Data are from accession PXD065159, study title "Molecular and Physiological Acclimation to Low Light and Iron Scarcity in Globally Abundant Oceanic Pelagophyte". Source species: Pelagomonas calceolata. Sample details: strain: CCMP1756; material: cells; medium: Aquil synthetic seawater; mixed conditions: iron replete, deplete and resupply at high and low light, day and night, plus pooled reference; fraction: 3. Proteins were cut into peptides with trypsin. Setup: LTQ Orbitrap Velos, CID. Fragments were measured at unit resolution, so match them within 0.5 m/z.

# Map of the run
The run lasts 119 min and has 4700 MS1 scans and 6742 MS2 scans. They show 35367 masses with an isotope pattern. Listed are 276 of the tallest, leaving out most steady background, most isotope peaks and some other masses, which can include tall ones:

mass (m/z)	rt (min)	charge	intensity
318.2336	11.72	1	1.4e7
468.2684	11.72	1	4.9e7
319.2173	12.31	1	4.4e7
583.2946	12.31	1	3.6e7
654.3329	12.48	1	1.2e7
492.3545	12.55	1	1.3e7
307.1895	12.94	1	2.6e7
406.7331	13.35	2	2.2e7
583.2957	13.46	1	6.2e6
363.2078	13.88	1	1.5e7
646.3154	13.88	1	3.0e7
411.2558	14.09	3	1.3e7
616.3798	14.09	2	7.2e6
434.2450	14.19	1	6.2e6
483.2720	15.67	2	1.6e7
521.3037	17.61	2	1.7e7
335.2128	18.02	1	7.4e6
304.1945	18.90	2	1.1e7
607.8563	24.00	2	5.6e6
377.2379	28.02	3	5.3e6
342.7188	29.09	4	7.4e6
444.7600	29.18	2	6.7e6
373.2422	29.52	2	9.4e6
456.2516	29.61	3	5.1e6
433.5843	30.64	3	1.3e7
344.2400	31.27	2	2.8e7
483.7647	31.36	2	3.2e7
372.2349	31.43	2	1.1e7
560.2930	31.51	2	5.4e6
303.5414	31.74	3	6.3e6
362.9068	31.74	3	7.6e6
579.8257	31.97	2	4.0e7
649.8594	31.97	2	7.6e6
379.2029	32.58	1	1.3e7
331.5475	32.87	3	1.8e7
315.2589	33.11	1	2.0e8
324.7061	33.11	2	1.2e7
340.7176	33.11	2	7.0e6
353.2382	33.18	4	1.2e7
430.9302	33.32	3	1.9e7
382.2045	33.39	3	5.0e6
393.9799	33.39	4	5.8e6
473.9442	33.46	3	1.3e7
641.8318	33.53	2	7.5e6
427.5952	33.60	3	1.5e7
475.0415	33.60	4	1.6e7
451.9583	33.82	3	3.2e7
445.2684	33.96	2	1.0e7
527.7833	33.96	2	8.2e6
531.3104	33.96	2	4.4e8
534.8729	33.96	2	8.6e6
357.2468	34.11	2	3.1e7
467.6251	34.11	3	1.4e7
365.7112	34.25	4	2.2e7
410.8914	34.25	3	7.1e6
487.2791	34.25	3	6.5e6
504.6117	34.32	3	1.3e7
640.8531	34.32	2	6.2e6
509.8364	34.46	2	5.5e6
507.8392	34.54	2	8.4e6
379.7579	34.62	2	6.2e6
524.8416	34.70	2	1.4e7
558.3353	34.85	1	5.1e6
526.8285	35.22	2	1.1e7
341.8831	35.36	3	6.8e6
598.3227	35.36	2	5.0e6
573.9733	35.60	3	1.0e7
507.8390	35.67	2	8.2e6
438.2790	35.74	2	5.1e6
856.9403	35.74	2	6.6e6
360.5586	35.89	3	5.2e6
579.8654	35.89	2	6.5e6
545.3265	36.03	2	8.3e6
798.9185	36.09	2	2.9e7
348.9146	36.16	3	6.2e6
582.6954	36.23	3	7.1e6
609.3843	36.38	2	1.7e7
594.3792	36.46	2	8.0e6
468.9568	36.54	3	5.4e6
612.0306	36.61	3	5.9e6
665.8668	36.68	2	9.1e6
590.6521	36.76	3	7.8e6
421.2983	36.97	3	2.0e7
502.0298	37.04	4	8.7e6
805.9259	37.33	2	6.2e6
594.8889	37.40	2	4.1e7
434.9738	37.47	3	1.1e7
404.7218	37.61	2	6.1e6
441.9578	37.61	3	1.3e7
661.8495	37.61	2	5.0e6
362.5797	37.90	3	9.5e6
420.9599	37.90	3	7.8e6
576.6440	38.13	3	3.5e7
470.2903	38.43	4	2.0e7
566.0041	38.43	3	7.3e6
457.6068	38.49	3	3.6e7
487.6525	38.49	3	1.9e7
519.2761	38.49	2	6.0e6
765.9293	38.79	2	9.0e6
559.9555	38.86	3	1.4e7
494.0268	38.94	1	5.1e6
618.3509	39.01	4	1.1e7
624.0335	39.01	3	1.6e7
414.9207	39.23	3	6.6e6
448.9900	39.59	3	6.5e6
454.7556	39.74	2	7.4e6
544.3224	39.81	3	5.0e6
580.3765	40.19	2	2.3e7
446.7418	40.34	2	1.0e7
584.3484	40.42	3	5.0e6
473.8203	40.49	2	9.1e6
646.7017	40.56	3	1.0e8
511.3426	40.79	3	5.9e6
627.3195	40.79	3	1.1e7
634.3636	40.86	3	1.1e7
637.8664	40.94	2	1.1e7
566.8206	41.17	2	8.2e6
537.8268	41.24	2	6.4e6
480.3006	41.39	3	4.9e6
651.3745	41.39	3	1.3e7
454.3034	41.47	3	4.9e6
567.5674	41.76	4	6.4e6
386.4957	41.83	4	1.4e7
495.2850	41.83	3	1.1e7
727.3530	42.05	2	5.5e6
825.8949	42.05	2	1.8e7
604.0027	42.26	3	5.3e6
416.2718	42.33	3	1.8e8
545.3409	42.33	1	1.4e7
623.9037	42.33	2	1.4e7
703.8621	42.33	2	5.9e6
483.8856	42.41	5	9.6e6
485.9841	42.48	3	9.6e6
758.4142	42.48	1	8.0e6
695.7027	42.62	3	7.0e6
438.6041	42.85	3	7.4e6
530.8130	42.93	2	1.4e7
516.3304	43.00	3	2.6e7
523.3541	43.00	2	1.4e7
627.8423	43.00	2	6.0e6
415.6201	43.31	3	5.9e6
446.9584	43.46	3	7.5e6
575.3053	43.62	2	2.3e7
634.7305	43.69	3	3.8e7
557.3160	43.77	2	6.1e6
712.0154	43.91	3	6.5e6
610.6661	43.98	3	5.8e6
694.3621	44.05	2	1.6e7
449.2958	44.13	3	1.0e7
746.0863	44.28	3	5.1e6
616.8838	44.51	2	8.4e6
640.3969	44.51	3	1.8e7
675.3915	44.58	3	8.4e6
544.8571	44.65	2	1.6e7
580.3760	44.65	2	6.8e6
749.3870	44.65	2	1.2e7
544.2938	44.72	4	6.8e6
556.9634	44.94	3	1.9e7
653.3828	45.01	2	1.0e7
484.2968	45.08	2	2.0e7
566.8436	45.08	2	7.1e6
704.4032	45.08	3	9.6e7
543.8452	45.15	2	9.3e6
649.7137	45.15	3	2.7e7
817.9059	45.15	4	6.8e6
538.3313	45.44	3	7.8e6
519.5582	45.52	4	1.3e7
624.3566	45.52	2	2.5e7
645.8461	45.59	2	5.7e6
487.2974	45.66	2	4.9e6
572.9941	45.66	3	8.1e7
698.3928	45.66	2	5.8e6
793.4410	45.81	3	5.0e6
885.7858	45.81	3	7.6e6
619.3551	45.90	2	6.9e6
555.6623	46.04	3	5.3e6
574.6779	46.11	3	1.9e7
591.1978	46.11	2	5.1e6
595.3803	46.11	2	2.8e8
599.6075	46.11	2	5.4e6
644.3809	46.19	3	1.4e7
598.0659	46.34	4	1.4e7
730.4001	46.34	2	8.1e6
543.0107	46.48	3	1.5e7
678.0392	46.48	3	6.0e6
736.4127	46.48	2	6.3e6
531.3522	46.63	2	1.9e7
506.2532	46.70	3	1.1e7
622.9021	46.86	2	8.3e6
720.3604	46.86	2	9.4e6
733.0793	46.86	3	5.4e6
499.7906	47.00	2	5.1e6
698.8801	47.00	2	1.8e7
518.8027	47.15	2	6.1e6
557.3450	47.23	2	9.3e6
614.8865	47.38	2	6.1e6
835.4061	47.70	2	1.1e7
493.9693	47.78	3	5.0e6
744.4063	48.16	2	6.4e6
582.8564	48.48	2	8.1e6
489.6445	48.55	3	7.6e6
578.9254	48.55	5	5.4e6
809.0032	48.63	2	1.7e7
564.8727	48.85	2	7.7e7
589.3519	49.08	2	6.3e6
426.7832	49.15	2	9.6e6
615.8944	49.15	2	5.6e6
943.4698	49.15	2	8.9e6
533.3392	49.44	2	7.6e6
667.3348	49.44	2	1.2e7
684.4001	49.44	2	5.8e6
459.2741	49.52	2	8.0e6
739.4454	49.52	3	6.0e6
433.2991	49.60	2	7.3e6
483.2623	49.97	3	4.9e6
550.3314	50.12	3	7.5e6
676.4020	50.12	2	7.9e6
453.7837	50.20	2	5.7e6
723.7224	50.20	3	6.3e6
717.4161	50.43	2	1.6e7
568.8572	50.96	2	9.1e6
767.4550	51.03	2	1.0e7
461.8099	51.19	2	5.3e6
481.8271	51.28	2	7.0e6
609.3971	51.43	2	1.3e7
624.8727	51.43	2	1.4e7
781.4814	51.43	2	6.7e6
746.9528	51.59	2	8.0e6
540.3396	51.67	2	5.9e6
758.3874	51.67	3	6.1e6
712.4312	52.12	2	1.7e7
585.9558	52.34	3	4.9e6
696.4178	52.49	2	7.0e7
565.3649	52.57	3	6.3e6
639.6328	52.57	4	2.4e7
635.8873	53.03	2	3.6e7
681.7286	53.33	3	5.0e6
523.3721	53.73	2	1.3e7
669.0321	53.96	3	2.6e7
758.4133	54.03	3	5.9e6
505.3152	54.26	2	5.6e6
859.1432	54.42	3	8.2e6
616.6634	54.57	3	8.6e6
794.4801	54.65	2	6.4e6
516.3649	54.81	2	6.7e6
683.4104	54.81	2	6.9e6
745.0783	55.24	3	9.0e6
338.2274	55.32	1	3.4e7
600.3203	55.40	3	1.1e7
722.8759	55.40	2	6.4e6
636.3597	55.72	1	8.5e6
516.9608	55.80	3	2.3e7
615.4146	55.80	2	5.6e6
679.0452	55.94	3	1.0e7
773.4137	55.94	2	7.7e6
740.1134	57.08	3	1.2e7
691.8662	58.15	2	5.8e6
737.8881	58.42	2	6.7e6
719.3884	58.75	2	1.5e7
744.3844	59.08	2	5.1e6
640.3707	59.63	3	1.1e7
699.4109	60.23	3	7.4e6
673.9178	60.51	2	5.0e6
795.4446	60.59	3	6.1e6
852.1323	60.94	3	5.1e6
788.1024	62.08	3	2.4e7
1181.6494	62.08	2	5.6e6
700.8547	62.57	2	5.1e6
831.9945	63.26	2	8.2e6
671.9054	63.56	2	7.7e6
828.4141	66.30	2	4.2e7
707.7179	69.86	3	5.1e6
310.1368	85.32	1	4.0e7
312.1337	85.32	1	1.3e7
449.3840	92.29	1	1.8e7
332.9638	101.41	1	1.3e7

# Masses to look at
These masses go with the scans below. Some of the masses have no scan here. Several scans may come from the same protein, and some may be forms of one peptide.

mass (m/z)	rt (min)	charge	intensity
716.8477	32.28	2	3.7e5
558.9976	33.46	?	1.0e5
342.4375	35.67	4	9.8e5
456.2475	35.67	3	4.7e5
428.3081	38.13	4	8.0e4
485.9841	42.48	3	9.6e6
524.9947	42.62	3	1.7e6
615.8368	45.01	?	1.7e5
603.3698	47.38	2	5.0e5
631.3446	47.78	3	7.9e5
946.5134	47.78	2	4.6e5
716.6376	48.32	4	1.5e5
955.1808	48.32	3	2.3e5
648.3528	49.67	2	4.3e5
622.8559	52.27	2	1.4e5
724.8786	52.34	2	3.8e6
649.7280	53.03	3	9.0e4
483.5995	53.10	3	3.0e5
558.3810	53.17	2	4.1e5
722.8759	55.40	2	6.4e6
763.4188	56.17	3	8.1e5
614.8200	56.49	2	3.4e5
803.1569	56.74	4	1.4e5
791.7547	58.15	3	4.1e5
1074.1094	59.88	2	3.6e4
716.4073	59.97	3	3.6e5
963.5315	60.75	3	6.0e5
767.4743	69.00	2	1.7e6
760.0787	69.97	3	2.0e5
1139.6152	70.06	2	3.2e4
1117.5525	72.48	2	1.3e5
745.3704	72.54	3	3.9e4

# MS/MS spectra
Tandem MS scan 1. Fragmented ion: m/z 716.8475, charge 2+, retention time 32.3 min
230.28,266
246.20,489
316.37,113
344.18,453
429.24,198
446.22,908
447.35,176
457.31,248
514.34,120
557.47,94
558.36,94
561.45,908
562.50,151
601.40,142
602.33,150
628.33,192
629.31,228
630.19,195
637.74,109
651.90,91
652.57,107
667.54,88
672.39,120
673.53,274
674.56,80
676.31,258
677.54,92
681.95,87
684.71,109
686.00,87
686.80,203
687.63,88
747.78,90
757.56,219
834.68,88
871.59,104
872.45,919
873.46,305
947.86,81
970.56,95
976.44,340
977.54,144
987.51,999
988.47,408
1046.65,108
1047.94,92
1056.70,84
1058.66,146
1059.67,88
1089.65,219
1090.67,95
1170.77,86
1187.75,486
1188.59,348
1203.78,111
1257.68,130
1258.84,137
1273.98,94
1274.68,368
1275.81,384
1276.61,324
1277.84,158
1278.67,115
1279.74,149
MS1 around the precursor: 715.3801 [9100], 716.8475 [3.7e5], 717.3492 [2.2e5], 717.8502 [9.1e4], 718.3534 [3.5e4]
Match: (tmt)-NIGNEDDAEAR (almost certain, 99%)
What each peak is: {"y2": 246.20, "a1": 316.37, "b1": 344.18, "a2 or y4-NH3": 429.24, "y4": 446.22, "y4 isotope": 447.35, "b2": 457.31, "b3": 514.34, "y5": 561.45, "y5 isotope": 562.50, "b4": 628.33, "y6": 676.31, "b5": 757.56, "b6": 872.45, "b6 isotope": 873.46, "b7-NH3": 970.56, "y9": 976.44, "y9 isotope": 977.54, "b7": 987.51, "b7 isotope": 988.47, "b8": 1058.66, "b8 isotope": 1059.67, "y10": 1089.65, "y10 isotope": 1090.67, "b9": 1187.75, "b9 isotope": 1188.59}

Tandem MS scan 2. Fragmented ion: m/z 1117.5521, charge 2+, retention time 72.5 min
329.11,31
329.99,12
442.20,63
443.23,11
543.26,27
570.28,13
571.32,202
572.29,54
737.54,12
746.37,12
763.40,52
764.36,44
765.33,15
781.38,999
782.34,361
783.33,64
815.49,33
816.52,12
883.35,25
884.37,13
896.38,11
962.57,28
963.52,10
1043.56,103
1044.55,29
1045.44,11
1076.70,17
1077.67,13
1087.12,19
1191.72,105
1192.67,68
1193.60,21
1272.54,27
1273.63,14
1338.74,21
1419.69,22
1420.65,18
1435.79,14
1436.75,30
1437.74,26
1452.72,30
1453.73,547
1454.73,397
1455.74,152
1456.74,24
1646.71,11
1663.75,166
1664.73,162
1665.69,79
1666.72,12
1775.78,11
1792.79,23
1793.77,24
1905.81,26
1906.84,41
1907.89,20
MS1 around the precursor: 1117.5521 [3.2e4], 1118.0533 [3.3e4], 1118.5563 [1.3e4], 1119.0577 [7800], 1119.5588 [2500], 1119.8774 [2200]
Match: (tmt)-VLEPFFNDFDPSYSATR (almost certain, 99%)
What each peak is: {"b2": 442.20, "b2 isotope": 443.23, "a3": 543.26, "b3": 571.32, "b3 isotope": 572.29, "y7-H2O": 763.40, "y7": 781.38, "y7 isotope": 782.34, "b5": 815.49, "b5 isotope": 816.52, "b6": 962.57, "b6 isotope": 963.52, "y9": 1043.56, "y9 isotope": 1044.55, "b8": 1191.72, "b8 isotope": 1192.67, "y11": 1272.54, "y11 isotope": 1273.63, "b9": 1338.74, "y12": 1419.69, "y12 isotope": 1420.65, "b10-NH3": 1436.75, "b10-NH3 isotope": 1437.74, "b10": 1453.73, "b10 isotope": 1454.73, "y14": 1663.75, "y14 isotope": 1664.73, "y15-NH3": 1775.78, "y15": 1792.79, "y15 isotope": 1793.77, "y16": 1905.81}

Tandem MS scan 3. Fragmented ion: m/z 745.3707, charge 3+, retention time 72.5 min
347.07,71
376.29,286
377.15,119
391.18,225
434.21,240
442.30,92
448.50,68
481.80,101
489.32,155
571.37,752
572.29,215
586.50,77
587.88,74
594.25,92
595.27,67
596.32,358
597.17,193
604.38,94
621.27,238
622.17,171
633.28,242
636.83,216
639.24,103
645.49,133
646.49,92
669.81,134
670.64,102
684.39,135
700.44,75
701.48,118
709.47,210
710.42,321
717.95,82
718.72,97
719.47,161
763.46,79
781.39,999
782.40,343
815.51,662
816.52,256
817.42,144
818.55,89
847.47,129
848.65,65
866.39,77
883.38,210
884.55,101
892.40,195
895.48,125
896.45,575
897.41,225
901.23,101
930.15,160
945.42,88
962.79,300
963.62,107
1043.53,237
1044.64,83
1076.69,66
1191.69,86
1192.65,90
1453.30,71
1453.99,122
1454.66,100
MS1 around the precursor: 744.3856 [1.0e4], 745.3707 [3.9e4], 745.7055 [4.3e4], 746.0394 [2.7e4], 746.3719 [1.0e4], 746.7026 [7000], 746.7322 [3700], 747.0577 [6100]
Same neutral mass as scan 2, at another charge and at about the same time. Recurring here: that scan's b2, b3, b5, b8, y7 and y9.
Match: (tmt)-VLEPFFNDFDPSYSATR (almost certain, 99%)
What each peak is: {"y3": 347.07, "y7++": 391.18, "y4": 434.21, "b2": 442.30, "b3": 571.37, "b3 isotope": 572.29, "b8++": 596.32, "y11++": 636.83, "b9++": 669.81, "y6": 684.39, "y12-H2O++": 701.48, "y12++": 710.42, "y7-H2O": 763.46, "y7": 781.39, "y7 isotope": 782.40, "b5": 815.51, "b5 isotope": 816.52, "y8": 896.45, "y8 isotope": 897.41, "b13++": 901.23, "y9": 1043.53, "y9 isotope": 1044.64, "b7": 1076.69, "b8": 1191.69}

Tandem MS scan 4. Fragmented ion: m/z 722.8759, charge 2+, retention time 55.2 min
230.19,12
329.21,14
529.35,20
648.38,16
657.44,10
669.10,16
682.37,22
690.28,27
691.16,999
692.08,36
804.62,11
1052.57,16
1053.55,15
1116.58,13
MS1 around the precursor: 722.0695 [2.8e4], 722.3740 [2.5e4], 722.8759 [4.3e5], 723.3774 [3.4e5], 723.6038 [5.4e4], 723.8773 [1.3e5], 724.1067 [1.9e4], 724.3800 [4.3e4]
Match: (tmt)-VAEQFTAM(ox)FR (highly likely, 90%)
What each peak is: {"b3": 529.35, "b4": 657.44}

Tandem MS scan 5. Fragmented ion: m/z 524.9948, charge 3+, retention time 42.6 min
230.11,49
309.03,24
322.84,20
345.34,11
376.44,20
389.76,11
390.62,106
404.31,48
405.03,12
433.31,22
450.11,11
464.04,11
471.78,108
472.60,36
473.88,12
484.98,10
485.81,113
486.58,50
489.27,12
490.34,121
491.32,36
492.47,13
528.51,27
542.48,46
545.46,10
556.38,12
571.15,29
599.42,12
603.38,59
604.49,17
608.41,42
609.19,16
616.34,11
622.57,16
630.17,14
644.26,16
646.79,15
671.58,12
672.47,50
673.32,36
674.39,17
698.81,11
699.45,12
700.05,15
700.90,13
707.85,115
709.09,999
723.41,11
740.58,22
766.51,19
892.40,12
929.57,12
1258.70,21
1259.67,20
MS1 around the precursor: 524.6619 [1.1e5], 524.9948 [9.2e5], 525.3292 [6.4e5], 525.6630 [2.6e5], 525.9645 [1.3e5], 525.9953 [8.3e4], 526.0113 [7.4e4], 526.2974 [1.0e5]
Match: (tmt)-GK(tmt)YYLGGK(tmt) (almost certain, 99%)
What each peak is: {"b2++": 322.84, "y1": 376.44, "b3++": 404.31, "y2": 433.31, "b4++": 485.81, "y3": 490.34, "y3 isotope": 491.32, "b5++": 542.48, "b6++": 571.15, "y4": 603.38, "y4 isotope": 604.49}

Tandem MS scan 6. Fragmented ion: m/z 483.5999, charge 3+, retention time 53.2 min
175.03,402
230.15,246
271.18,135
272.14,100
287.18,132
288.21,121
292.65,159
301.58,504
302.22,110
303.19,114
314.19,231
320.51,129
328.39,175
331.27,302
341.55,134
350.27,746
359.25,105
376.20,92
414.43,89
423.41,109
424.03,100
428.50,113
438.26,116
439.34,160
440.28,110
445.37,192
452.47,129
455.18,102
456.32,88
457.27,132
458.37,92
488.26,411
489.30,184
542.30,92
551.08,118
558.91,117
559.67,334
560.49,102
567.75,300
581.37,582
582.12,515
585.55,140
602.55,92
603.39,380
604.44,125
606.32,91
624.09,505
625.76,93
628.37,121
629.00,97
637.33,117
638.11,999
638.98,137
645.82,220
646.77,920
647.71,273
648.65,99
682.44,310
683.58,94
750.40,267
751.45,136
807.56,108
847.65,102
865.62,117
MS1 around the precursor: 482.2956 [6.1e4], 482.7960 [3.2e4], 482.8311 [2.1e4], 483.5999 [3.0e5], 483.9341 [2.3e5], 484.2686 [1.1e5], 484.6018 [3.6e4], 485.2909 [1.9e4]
Match: (tmt)-TPRDFEWLR (almost certain, 99%)
What each peak is: {"y1": 175.03, "y2-NH3": 271.18, "y4++": 302.22, "a1": 303.19, "b1": 331.27, "b4++": 350.27, "b5++": 424.03, "y3-NH3": 457.27, "b6++": 488.26, "y8++": 559.67, "b7++": 581.37, "y4": 603.39, "y4 isotope": 604.44, "b8++": 638.11, "y5": 750.40, "y5 isotope": 751.45, "y6": 865.62}

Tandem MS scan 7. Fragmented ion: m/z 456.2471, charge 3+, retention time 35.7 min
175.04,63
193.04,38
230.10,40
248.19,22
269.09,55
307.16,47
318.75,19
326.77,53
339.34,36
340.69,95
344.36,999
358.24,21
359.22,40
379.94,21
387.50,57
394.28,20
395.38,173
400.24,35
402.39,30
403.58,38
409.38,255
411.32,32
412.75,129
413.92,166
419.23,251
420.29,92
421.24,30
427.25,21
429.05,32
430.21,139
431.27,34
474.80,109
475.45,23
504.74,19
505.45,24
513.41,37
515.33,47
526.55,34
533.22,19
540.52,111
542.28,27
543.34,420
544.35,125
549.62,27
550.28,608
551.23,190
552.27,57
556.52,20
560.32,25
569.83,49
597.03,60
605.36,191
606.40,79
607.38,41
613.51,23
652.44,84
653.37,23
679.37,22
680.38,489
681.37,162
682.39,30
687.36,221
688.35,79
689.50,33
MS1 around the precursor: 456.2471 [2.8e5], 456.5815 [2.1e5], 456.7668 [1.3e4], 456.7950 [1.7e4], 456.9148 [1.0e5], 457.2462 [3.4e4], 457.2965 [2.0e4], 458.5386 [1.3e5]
Match: (tmt)-EAIHHMMIR (almost certain, 99%)
What each peak is: {"y1": 175.04, "b4++": 340.69, "y5++": 344.36, "b1": 359.22, "b5++": 409.38, "y6++": 412.75, "y3": 419.23, "y3 isotope": 420.29, "b2": 430.21, "b2 isotope": 431.27, "b6++": 474.80, "a3": 515.33, "b7++": 540.52, "b3": 543.34, "b3 isotope": 544.35, "y4": 550.28, "y4 isotope": 551.23, "b4": 680.38, "b4 isotope": 681.37, "y5": 687.36, "y5 isotope": 688.35}

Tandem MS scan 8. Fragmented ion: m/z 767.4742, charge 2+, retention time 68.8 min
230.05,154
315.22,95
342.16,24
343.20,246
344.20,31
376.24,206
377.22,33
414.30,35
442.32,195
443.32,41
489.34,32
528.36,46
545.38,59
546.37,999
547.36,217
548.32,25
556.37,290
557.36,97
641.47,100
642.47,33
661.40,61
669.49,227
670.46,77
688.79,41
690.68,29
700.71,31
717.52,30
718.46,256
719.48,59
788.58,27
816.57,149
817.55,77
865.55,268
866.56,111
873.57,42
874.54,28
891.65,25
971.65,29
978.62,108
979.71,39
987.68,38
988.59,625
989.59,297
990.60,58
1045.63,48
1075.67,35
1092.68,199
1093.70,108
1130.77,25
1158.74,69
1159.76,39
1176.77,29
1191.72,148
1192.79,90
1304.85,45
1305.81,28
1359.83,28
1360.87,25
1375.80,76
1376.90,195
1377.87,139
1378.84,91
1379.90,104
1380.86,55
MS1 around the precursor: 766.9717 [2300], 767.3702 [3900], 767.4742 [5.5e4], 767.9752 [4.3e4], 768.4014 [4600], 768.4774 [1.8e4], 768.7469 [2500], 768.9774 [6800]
Match: (tmt)-LVNLFGDGLK(tmt) (almost certain, 99%)
What each peak is: {"a1": 315.22, "b1": 343.20, "y1": 376.24, "y1 isotope": 377.22, "a2": 414.30, "b2": 442.32, "b2 isotope": 443.32, "y2": 489.34, "y3": 546.37, "y3 isotope": 547.36, "b3": 556.37, "b3 isotope": 557.36, "a4": 641.47, "y4": 661.40, "b4": 669.49, "b4 isotope": 670.46, "y5": 718.46, "y5 isotope": 719.48, "a5": 788.58, "b5": 816.57, "b5 isotope": 817.55, "y6": 865.55, "y6 isotope": 866.56, "b6": 873.57, "b6 isotope": 874.54, "b7-NH3": 971.65, "y7": 978.62, "y7 isotope": 979.71, "b7": 988.59, "b7 isotope": 989.59, "b8": 1045.63, "y8-NH3": 1075.67, "y8": 1092.68, "y8 isotope": 1093.70, "a9": 1130.77, "b9": 1158.74, "b9 isotope": 1159.76, "y9": 1191.72, "y9 isotope": 1192.79}

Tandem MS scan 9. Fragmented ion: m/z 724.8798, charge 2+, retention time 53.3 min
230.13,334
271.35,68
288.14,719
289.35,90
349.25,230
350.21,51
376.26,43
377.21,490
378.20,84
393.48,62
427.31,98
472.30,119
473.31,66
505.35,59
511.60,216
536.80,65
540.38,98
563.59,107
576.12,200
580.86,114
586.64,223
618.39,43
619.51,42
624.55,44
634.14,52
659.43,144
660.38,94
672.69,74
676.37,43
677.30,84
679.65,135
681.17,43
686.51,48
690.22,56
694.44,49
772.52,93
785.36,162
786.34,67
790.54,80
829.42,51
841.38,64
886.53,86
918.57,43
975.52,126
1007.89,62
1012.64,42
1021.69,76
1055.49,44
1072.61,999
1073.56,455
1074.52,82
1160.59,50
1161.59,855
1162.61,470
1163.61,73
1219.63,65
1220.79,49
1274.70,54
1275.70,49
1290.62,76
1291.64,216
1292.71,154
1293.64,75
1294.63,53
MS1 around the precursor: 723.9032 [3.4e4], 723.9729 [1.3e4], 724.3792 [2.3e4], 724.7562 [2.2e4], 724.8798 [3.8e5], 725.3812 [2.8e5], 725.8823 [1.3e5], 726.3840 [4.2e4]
Match: (tmt)-FPGQLNC(cam)DLR (almost certain, 99%)
What each peak is: {"y2": 288.14, "a1": 349.25, "b1": 377.21, "b1 isotope": 378.20, "y9++": 536.80, "b4": 659.43, "y5": 677.30, "b5": 772.52, "y6": 790.54, "b6": 886.53, "y7": 918.57, "y8": 975.52, "y9-NH3": 1055.49, "y9": 1072.61, "y9 isotope": 1073.56, "b8": 1161.59, "b8 isotope": 1162.61, "b9": 1274.70, "b9 isotope": 1275.70}

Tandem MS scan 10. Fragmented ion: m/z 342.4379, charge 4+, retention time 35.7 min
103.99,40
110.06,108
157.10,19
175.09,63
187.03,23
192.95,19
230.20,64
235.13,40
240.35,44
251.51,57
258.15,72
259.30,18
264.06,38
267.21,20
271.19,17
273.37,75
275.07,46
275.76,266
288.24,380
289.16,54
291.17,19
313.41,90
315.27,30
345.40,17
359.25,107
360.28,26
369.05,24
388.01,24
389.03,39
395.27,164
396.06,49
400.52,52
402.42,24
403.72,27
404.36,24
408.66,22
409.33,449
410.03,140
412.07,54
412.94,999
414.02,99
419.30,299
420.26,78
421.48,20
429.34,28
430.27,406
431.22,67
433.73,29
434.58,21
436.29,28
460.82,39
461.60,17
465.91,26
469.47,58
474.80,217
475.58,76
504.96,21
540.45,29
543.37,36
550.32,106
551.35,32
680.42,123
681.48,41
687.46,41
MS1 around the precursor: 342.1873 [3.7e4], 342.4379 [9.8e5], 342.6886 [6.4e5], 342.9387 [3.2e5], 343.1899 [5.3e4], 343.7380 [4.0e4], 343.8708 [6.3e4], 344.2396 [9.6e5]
The same neutral mass as scan 7, at another charge and at about the same time. Recurring here: scan 7's b4, b5++, b6++, y1, y3, y4, y5 and y6++.
Match: (tmt)-EAIHHMMIR (almost certain, 99%)
What each peak is: {"imm M": 103.99, "imm H": 110.06, "y1": 175.09, "y4++ or y6+++": 275.76, "y2": 288.24, "y7+++": 313.41, "b1": 359.25, "b1 isotope": 360.28, "b5++": 409.33, "y6++": 412.94, "y3": 419.30, "y3 isotope": 420.26, "b2": 430.27, "b2 isotope": 431.22, "b6++": 474.80, "b3": 543.37, "y4": 550.32, "y4 isotope": 551.35, "b4": 680.42, "b4 isotope": 681.48, "y5": 687.46}

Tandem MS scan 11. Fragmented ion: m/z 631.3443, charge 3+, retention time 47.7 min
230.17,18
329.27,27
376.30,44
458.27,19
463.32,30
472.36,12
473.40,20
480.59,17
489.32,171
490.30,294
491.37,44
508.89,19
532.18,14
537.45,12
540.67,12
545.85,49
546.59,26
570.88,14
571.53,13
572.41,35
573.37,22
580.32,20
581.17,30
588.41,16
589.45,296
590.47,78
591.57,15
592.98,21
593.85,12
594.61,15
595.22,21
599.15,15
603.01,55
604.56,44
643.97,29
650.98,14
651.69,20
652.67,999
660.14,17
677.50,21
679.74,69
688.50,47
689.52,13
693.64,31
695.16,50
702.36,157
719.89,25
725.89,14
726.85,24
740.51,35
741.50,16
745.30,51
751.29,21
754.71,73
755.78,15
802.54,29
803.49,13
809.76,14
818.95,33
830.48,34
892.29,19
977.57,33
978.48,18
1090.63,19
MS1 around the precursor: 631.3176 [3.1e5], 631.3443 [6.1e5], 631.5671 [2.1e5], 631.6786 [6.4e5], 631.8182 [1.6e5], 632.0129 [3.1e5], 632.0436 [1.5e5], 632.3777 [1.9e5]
Match: (tmt)-EVDEQM(ox)LNVVNK(tmt) (almost certain, 99%)
What each peak is: {"y1": 376.30, "y2-NH3": 473.40, "b6++": 489.32, "y2": 490.30, "y2 isotope": 491.37, "b7++": 545.85, "y3-NH3": 572.41, "y3": 589.45, "y3 isotope": 590.47, "b8++": 603.01, "b9++": 652.67, "y4": 688.50, "y4 isotope": 689.52, "b4": 702.36, "y5": 802.54, "y5 isotope": 803.49, "b5": 830.48, "b6": 977.57, "b6 isotope": 978.48}

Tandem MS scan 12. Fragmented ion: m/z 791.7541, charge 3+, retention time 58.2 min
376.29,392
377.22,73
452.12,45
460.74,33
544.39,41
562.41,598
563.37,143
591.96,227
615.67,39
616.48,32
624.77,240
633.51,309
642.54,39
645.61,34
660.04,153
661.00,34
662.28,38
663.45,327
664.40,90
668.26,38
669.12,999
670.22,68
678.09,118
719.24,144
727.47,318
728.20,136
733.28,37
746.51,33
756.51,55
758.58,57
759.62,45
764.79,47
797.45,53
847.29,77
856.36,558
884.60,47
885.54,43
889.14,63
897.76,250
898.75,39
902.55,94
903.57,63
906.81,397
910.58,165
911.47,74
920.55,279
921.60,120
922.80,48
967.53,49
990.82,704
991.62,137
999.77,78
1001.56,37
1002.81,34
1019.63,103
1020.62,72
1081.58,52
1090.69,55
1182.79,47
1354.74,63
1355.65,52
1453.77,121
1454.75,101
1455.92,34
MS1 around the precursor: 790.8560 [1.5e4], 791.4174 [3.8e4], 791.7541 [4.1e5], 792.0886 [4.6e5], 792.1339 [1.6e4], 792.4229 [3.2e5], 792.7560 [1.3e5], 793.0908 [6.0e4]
Match: (tmt)-M(ox)ATTFIGNTTAVQETWK(tmt) (almost certain, 99%)
What each peak is: {"y1": 376.29, "y2-H2O": 544.39, "y2": 562.41, "y2 isotope": 563.37, "b9++": 591.96, "b10-H2O++": 633.51, "b10++": 642.54, "y3": 663.45, "y3 isotope": 664.40, "b11-H2O++": 669.12, "b11++": 678.09, "b12++": 727.47, "b5": 797.45, "b14++": 856.36, "b15-H2O++": 897.76, "y5-H2O": 902.55, "b15++": 906.81, "b6": 910.58, "b6 isotope": 911.47, "y5": 920.55, "y5 isotope": 921.60, "b7": 967.53, "b16-H2O++": 990.82, "y6-H2O": 1001.56, "y6": 1019.63, "y6 isotope": 1020.62, "b8": 1081.58, "y7": 1090.69, "b11": 1354.74, "b11 isotope": 1355.65, "b12": 1453.77, "b12 isotope": 1454.75}

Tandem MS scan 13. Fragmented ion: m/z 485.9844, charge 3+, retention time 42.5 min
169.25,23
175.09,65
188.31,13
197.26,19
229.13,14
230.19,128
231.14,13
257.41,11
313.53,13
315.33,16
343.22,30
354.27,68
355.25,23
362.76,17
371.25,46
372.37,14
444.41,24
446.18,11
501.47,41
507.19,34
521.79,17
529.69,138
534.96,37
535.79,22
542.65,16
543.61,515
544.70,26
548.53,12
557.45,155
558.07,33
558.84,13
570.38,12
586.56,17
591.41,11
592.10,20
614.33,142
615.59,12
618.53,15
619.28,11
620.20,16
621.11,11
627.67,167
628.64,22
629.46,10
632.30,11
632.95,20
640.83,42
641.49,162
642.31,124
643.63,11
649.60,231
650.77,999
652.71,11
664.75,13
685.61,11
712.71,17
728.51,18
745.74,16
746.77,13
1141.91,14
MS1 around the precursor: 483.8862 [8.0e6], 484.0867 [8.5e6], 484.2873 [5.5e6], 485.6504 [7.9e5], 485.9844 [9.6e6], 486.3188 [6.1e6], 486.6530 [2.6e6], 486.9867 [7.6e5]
Match: (tmt)-LTGLNK(tmt)PVR (almost certain, 99%)
What each peak is: {"y1": 175.09, "b1": 343.22, "y3-NH3": 354.27, "y3-NH3 isotope": 355.25, "y3": 371.25, "y3 isotope": 372.37, "b2": 444.41, "b3": 501.47, "y7++": 507.19, "b6++": 543.61, "y8++": 557.45, "b7++": 592.10, "b4": 614.33, "b8++": 641.49}

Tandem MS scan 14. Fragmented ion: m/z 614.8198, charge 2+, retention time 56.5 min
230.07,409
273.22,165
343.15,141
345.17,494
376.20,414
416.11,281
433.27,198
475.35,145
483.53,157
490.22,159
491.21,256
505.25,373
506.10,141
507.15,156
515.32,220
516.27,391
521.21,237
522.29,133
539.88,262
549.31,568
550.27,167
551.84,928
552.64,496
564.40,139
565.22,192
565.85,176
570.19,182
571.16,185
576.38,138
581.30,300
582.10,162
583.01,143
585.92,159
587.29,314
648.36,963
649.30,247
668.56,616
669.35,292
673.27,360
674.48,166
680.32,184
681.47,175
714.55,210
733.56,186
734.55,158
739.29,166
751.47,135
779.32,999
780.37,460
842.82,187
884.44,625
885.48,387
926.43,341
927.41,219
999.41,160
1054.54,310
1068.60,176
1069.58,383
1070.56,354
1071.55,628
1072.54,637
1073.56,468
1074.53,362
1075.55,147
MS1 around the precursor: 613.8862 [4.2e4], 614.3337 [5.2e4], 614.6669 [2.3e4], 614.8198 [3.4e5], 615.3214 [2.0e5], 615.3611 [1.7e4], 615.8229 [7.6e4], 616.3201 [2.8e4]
Match: (tmt)-DGFVMFQR (almost certain, 99%)
What each peak is: {"b1": 345.17, "a3": 521.21, "b3": 549.31, "b3 isotope": 550.27, "y4": 581.30, "b4": 648.36, "b4 isotope": 649.30, "y5": 680.32, "b5": 779.32, "b5 isotope": 780.37, "y7": 884.44, "y7 isotope": 885.48, "b6": 926.43, "b6 isotope": 927.41, "b7": 1054.54}

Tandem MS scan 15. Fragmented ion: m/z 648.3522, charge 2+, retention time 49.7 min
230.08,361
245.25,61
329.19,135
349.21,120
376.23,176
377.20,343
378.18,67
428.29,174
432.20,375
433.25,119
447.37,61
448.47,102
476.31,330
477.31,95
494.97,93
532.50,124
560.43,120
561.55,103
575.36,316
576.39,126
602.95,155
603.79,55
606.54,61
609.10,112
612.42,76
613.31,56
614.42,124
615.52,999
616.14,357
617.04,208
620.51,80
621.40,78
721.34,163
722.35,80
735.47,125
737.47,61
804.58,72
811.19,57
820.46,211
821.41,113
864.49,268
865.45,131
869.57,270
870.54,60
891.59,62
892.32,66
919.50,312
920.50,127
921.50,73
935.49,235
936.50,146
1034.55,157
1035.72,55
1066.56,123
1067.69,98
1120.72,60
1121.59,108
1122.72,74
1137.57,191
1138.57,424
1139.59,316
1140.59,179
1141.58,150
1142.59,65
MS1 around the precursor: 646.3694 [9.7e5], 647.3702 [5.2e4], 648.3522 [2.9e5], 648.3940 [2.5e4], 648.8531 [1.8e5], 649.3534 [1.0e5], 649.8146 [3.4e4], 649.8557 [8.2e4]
Match: (tmt)-FVVC(cam)EAVSR (almost certain, 99%)
What each peak is: {"y2-NH3": 245.25, "a1": 349.21, "b1": 377.20, "b1 isotope": 378.18, "y4": 432.20, "y4 isotope": 433.25, "a2": 448.47, "b2": 476.31, "b2 isotope": 477.31, "b3": 575.36, "b3 isotope": 576.39, "y6": 721.34, "y6 isotope": 722.35, "b4": 735.47, "y7": 820.46, "y7 isotope": 821.41, "b5": 864.49, "b5 isotope": 865.45, "y8": 919.50, "y8 isotope": 920.50, "b6": 935.49, "b6 isotope": 936.50, "b7": 1034.55, "b7 isotope": 1035.72, "b8": 1121.59, "b8 isotope": 1122.72}

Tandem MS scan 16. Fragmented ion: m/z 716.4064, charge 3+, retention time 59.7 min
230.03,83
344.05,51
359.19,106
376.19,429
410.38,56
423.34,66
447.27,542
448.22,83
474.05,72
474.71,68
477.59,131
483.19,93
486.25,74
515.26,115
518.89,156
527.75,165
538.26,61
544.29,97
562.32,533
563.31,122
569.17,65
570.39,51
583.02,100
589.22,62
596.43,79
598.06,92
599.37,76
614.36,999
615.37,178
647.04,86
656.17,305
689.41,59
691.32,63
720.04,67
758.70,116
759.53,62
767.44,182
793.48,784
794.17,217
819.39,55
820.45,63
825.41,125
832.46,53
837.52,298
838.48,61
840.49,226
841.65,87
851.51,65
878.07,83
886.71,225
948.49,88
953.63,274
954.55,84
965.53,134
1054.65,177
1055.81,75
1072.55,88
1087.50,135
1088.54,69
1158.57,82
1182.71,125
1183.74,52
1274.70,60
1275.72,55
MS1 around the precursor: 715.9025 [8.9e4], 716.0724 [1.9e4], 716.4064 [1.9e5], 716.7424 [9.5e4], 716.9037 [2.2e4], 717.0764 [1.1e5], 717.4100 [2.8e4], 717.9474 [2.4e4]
Match: (tmt)-ALTVPELTQQQFDAK(tmt) (almost certain, 99%)
What each peak is: {"y1-NH3": 359.19, "y1": 376.19, "y2": 447.27, "y2 isotope": 448.22, "b7++": 477.59, "y6++": 483.19, "b3": 515.26, "b8-H2O++": 518.89, "b8++": 527.75, "y7-H2O++": 538.26, "y3-H2O": 544.29, "y3": 562.32, "y3 isotope": 563.31, "b9-H2O++": 583.02, "b4-H2O": 596.43, "y8++": 598.06, "b4": 614.36, "b4 isotope": 615.37, "b10-H2O++": 647.04, "b10++": 656.17, "y4-H2O": 691.32, "b11++": 720.04, "y11++": 767.44, "b12++": 793.48, "y5-H2O": 819.39, "y5-NH3": 820.45, "y5": 837.52, "y5 isotope": 838.48, "b6": 840.49, "b6 isotope": 841.65, "b14++": 886.71, "y6-NH3": 948.49, "b7": 953.63, "b7 isotope": 954.55, "y6": 965.53, "b8": 1054.65, "b8 isotope": 1055.81, "b9": 1182.71, "b9 isotope": 1183.74}

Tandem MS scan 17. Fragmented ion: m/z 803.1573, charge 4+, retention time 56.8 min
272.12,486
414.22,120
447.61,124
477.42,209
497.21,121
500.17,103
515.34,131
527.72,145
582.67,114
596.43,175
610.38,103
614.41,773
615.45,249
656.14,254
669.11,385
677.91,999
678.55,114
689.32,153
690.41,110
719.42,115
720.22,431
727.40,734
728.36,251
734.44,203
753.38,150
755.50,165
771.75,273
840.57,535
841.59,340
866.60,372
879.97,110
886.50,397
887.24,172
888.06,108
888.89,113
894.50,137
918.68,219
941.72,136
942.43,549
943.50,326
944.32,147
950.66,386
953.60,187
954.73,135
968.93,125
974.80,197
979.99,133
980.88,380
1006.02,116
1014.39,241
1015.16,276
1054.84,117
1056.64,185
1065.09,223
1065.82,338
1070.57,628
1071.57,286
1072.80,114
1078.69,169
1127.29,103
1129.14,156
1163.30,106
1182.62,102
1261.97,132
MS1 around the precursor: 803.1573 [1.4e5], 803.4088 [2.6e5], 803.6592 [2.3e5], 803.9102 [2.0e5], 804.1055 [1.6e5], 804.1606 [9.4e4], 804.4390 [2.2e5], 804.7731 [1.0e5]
Against scan 16, this peptide measures about 1062.40 Da heavier. The peaks in common include scan 16's b3, b4, b6, b7, b8 and b9. Shifted by that mass, divided by the ion's charge: that scan's y6++ to 1014.39 (y15++ here), y8++ to 1129.14 (y17++ here).
Match: (tmt)-ALTVPELTQQQFDAK(tmt)NMM(ox)C(cam)AADPR (about even, 50%); (tmt)-ALTVPELTQQQFDAK(tmt)NM(ox)MC(cam)AADPR (about even, 50%)
The peaks do not settle the modification site.
What each peak is (top candidate): {"y2": 272.12, "b2": 414.22, "b3": 515.34, "b4-H2O": 596.43, "b4": 614.41, "b4 isotope": 615.45, "y6": 689.32, "y10++ or b11++": 720.22, "y11++": 755.50, "b6": 840.57, "b6 isotope": 841.59, "y13++ or b14++": 886.50, "y14++": 950.66, "b7": 953.60, "b7 isotope": 954.73, "y15++": 1014.39, "b8": 1054.84, "b15++": 1065.09, "y16++": 1078.69, "y17++": 1129.14, "b9": 1182.62}

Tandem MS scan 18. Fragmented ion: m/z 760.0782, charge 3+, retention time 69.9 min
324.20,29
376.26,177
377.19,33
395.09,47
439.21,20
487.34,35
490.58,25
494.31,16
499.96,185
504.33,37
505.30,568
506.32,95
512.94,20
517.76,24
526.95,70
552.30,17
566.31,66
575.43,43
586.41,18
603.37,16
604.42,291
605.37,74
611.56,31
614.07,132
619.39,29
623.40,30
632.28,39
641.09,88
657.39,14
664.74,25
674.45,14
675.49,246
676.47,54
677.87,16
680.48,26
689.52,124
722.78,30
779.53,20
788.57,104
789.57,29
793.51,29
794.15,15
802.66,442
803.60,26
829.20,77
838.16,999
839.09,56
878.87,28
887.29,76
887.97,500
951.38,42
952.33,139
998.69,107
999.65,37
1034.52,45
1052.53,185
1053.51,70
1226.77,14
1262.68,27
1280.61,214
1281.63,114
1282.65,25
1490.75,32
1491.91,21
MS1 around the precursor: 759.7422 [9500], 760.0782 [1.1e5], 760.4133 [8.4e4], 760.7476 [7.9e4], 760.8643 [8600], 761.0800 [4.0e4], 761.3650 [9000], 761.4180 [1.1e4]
Match: (tmt)-FLEC(cam)GDTPMPILAVEK(tmt) (almost certain, 99%)
What each peak is: {"y1": 376.26, "y2-H2O": 487.34, "y7++": 499.96, "y2": 505.30, "y2 isotope": 506.32, "b8-H2O++": 566.31, "b8++": 575.43, "y3": 604.42, "y3 isotope": 605.37, "y9++": 614.07, "b3": 619.39, "b9++": 641.09, "y4": 675.49, "y4 isotope": 676.47, "b10-H2O++": 680.48, "b10++": 689.52, "b4": 779.53, "y5": 788.57, "y5 isotope": 789.57, "b12-H2O++": 793.51, "b12++": 802.66, "b13++": 838.16, "b15++": 952.33, "y7": 998.69, "y7 isotope": 999.65, "b7-H2O": 1034.52, "b7": 1052.53, "b7 isotope": 1053.51, "y9": 1226.77, "b9-H2O": 1262.68, "b9": 1280.61, "b9 isotope": 1281.63, "b11": 1490.75, "b11 isotope": 1491.91}

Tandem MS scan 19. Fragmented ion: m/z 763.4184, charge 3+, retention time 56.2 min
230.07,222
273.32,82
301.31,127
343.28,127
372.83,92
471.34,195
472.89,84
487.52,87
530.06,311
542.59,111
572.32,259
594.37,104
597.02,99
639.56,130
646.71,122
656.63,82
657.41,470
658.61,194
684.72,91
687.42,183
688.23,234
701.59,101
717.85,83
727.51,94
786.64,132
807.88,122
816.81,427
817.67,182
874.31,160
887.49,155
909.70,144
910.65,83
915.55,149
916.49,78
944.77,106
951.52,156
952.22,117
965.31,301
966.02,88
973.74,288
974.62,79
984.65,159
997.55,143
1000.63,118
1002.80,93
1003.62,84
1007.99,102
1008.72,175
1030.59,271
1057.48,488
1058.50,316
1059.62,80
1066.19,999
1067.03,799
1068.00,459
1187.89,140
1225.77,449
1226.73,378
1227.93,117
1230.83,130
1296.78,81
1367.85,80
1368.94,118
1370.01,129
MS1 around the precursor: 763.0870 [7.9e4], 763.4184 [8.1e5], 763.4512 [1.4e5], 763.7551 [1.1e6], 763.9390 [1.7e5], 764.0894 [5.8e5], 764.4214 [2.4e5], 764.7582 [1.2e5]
Match: (tmt)-LQADEESVENAEK(tmt)LVR (almost certain, 99%)
What each peak is: {"b1": 343.28, "y4++": 372.83, "b2": 471.34, "y6++": 472.89, "y7++": 530.06, "b8-H2O++ or b3": 542.59, "y8++": 594.37, "b4": 657.41, "y10++": 687.42, "y4-NH3": 727.51, "y12++": 816.81, "y13++": 874.31, "a6": 887.49, "y14++": 909.70, "b6": 915.55, "b6 isotope": 916.49, "y6": 944.77, "b13++": 951.52, "y15++": 973.74, "b14++": 1007.99, "b15++": 1057.48, "y8": 1187.89, "b9": 1230.83}

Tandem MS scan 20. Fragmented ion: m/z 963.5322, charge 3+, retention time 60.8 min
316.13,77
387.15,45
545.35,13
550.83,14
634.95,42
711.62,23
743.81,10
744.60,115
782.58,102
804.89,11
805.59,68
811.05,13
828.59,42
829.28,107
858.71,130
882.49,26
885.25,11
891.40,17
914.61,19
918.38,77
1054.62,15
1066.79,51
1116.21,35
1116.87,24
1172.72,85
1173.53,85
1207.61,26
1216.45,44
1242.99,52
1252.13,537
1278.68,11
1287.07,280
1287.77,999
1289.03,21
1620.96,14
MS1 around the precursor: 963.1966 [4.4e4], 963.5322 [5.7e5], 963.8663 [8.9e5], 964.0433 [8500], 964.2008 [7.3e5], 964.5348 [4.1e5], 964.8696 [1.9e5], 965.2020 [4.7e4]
Match: (tmt)-FVGK(tmt)PLPAPPADDAPAEVISAAPAE (highly likely, 90%)
What each peak is: {"y3": 316.13, "y4": 387.15, "y6": 545.35, "b8++": 634.95, "b13++": 882.49, "b14++": 918.38, "y11": 1054.62, "b17++": 1066.79, "b18++": 1116.21, "b19++": 1172.72, "b20++": 1216.45, "b21-H2O++": 1242.99, "b21++": 1252.13, "b22++": 1287.07}

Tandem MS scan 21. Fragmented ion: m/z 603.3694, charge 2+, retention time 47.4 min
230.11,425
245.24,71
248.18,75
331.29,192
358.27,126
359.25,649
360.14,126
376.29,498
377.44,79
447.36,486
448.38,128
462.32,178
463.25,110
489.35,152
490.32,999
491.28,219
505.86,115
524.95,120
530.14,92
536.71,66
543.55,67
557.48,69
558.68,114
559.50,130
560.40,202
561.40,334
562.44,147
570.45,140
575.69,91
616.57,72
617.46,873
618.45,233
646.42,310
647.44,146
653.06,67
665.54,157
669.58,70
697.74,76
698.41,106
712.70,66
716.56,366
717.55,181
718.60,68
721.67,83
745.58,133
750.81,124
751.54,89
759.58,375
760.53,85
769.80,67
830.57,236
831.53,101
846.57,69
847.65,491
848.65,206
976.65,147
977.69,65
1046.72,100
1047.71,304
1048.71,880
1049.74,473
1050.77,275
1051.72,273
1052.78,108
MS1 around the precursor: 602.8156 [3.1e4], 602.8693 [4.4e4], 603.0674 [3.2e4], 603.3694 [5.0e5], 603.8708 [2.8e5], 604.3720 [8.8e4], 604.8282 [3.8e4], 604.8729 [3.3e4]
Match: (tmt)-EMVGLAK(tmt) (highly likely, 90%)
What each peak is: {"a1": 331.29, "b1": 359.25, "b1 isotope": 360.14, "y1": 376.29, "y1 isotope": 377.44, "y2": 447.36, "y2 isotope": 448.38, "a2": 462.32, "b2": 490.32, "b2 isotope": 491.28, "y3-NH3": 543.55, "y3": 560.40, "a3": 561.40, "y4": 617.46, "y4 isotope": 618.45, "b4": 646.42, "b4 isotope": 647.44, "y5": 716.56, "y5 isotope": 717.55, "b5": 759.58, "b5 isotope": 760.53, "b6": 830.57, "b6 isotope": 831.53, "y6": 847.65, "y6 isotope": 848.65}

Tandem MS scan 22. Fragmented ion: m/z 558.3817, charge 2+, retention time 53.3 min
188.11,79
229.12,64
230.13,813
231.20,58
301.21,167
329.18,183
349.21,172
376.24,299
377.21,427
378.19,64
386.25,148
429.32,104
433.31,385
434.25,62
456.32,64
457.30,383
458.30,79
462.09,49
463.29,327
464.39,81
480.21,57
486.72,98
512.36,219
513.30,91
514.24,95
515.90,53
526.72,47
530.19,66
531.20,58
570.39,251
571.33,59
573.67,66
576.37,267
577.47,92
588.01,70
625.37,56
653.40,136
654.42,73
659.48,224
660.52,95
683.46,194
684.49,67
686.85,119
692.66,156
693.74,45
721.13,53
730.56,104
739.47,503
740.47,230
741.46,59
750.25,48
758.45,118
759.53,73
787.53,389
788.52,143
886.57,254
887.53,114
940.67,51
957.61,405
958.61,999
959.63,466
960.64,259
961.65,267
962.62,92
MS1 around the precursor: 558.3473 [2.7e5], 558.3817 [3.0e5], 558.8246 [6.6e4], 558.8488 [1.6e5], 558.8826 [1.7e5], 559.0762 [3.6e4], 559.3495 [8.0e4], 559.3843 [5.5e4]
Match: (tmt)-VGAILGK(tmt) (highly likely, 85%); (tmt)-VGALLGK(tmt) (less likely, 10%)
The I/L forms fit the peaks equally well.
What each peak is (top candidate): {"a1": 301.21, "b1": 329.18, "y1": 376.24, "b2": 386.25, "a3": 429.32, "y2": 433.31, "y2 isotope": 434.25, "b3": 457.30, "b3 isotope": 458.30, "b4": 570.39, "b4 isotope": 571.33, "y4": 659.48, "y4 isotope": 660.52, "b5": 683.46, "b5 isotope": 684.49, "y5": 730.56, "y6": 787.53, "y6 isotope": 788.52}

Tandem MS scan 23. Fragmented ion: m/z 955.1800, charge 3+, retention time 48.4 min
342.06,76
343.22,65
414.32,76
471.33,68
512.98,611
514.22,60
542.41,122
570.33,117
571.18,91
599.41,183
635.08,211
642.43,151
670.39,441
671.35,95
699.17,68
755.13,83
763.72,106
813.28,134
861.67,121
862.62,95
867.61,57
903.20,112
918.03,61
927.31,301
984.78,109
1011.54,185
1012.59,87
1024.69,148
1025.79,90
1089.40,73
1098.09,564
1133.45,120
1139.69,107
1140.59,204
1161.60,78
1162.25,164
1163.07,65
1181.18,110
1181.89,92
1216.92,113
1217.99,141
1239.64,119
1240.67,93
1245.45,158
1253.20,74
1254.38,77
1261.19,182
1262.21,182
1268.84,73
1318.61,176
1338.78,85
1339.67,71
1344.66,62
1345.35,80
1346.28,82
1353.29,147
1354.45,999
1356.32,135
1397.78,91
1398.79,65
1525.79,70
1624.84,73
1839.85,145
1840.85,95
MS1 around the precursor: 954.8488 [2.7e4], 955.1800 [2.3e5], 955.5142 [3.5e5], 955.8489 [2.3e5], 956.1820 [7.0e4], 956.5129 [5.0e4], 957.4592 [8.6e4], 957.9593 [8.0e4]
Match: (tmt)-LAQGAPEDEVVQEEDYK(tmt)QK(tmt) (almost certain, 99%)
What each peak is: {"b2": 414.32, "y4++": 512.98, "b3": 542.41, "y5++": 570.33, "b4": 599.41, "y6++": 635.08, "a5": 642.43, "b5": 670.39, "b5 isotope": 671.35, "y8++": 763.72, "y9++": 813.28, "y3": 861.67, "y11-H2O++": 918.03, "y11++": 927.31, "y12++": 984.78, "b8": 1011.54, "b8 isotope": 1012.59, "y4": 1024.69, "y4 isotope": 1025.79, "y15++": 1133.45, "y5": 1139.69, "b9": 1140.59, "y16++": 1161.60, "b10": 1239.64, "b10 isotope": 1240.67, "y18++": 1261.19, "y6": 1268.84, "b11": 1338.78, "b11 isotope": 1339.67, "y7": 1397.78, "y7 isotope": 1398.79, "y8": 1525.79, "y9": 1624.84, "b15": 1839.85, "b15 isotope": 1840.85}

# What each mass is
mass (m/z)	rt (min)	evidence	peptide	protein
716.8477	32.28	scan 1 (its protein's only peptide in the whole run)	(tmt)-NIGNEDDAEAR	Peptidase M41 domain-containing protein (A0A8J2SRN6) (rests on one peptide)
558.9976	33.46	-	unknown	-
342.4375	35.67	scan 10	(tmt)-EAIHHMMIR	sulfate adenylyltransferase (A0A6S8RHC9)
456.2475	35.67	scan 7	(tmt)-EAIHHMMIR	sulfate adenylyltransferase (A0A6S8RHC9)
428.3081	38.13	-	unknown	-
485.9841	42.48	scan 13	(tmt)-LTGLNK(tmt)PVR	sulfate adenylyltransferase (A0A6S8RHC9)
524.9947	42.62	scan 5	(tmt)-GK(tmt)YYLGGK(tmt)	sulfate adenylyltransferase (A0A6S8RHC9)
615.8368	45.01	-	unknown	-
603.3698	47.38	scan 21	(tmt)-EMVGLAK(tmt)	PX domain-containing protein (A0A7S4A709)
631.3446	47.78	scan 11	(tmt)-EVDEQM(ox)LNVVNK(tmt)	Tubulin beta chain (A0A6S8X193)
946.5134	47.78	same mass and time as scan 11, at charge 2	(tmt)-EVDEQM(ox)LNVVNK(tmt)	Tubulin beta chain (A0A6S8X193)
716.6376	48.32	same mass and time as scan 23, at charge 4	(tmt)-LAQGAPEDEVVQEEDYK(tmt)QK(tmt)	PX domain-containing protein (A0A7S4A709)
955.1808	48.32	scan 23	(tmt)-LAQGAPEDEVVQEEDYK(tmt)QK(tmt)	PX domain-containing protein (A0A7S4A709)
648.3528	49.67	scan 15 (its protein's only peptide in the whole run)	(tmt)-FVVC(cam)EAVSR	serine C-palmitoyltransferase (A0A8J2SDQ8) (rests on one peptide)
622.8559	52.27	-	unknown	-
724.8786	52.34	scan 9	(tmt)-FPGQLNC(cam)DLR	Tubulin beta chain (A0A6S8X193)
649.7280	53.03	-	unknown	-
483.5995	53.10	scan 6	(tmt)-TPRDFEWLR	PX domain-containing protein (A0A7S4A709)
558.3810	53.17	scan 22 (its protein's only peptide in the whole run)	(tmt)-VGAILGK(tmt)	K Homology domain-containing protein (A0A8J2X0K0) (rests on one peptide)
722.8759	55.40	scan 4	(tmt)-VAEQFTAM(ox)FR	Tubulin beta chain (A0A6S8X193)
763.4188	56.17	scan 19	(tmt)-LQADEESVENAEK(tmt)LVR	PX domain-containing protein (A0A7S4A709)
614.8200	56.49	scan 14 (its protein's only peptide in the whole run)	(tmt)-DGFVMFQR	Fatty acid desaturase domain-containing protein (A0A7S4E9G8) (rests on one peptide)
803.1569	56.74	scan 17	(tmt)-ALTVPELTQQQFDAK(tmt)NMM(ox)C(cam)AADPR (site uncertain)	Tubulin beta chain (A0A6S8X193)
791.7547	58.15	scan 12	(tmt)-M(ox)ATTFIGNTTAVQETWK(tmt)	Tubulin beta chain (A0A6S8X193)
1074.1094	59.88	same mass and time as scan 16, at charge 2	(tmt)-ALTVPELTQQQFDAK(tmt)	Tubulin beta chain (A0A6S8X193)
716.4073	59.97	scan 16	(tmt)-ALTVPELTQQQFDAK(tmt)	Tubulin beta chain (A0A6S8X193)
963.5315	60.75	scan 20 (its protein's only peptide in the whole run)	(tmt)-FVGK(tmt)PLPAPPADDAPAEVISAAPAE	Uncharacterized protein (A0A7S3ZP32) (rests on one peptide)
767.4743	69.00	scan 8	(tmt)-LVNLFGDGLK(tmt)	sulfate adenylyltransferase (A0A6S8RHC9)
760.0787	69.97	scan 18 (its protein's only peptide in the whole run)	(tmt)-FLEC(cam)GDTPMPILAVEK(tmt)	DUF1996 domain-containing protein (A0A8J2WFR6) (rests on one peptide)
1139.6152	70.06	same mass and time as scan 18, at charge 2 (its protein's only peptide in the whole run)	(tmt)-FLEC(cam)GDTPMPILAVEK(tmt)	DUF1996 domain-containing protein (A0A8J2WFR6) (rests on one peptide)
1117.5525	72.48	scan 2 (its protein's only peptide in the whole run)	(tmt)-VLEPFFNDFDPSYSATR	H(+)-transporting two-sector ATPase (A0A8J2WTM8) (rests on one peptide)
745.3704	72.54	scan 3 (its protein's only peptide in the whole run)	(tmt)-VLEPFFNDFDPSYSATR	H(+)-transporting two-sector ATPase (A0A8J2WTM8) (rests on one peptide)

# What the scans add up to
- Scans 4, 9, 11, 12, 16 and 17: 6 peptides of Tubulin beta chain (PCAL00307_LOCUS15968, A0A6S8X193). These scans cover residues 242-251, 283-306, 325-336, 363-379 and 381-390 of its 446 residues.
- Scans 5, 7, 8, 10 and 13: 4 peptides of sulfate adenylyltransferase (PCAL00307_LOCUS3003, A0A6S8RHC9). These scans cover residues 43-52, 172-188 and 291-299 of its 408 residues.
- Scans 6, 19, 21 and 23: 4 peptides of PX domain-containing protein (PCAL00307_LOCUS21353, A0A7S4A709). These scans cover residues 115-123, 319-325, 408-426 and 492-507 of its 577 residues.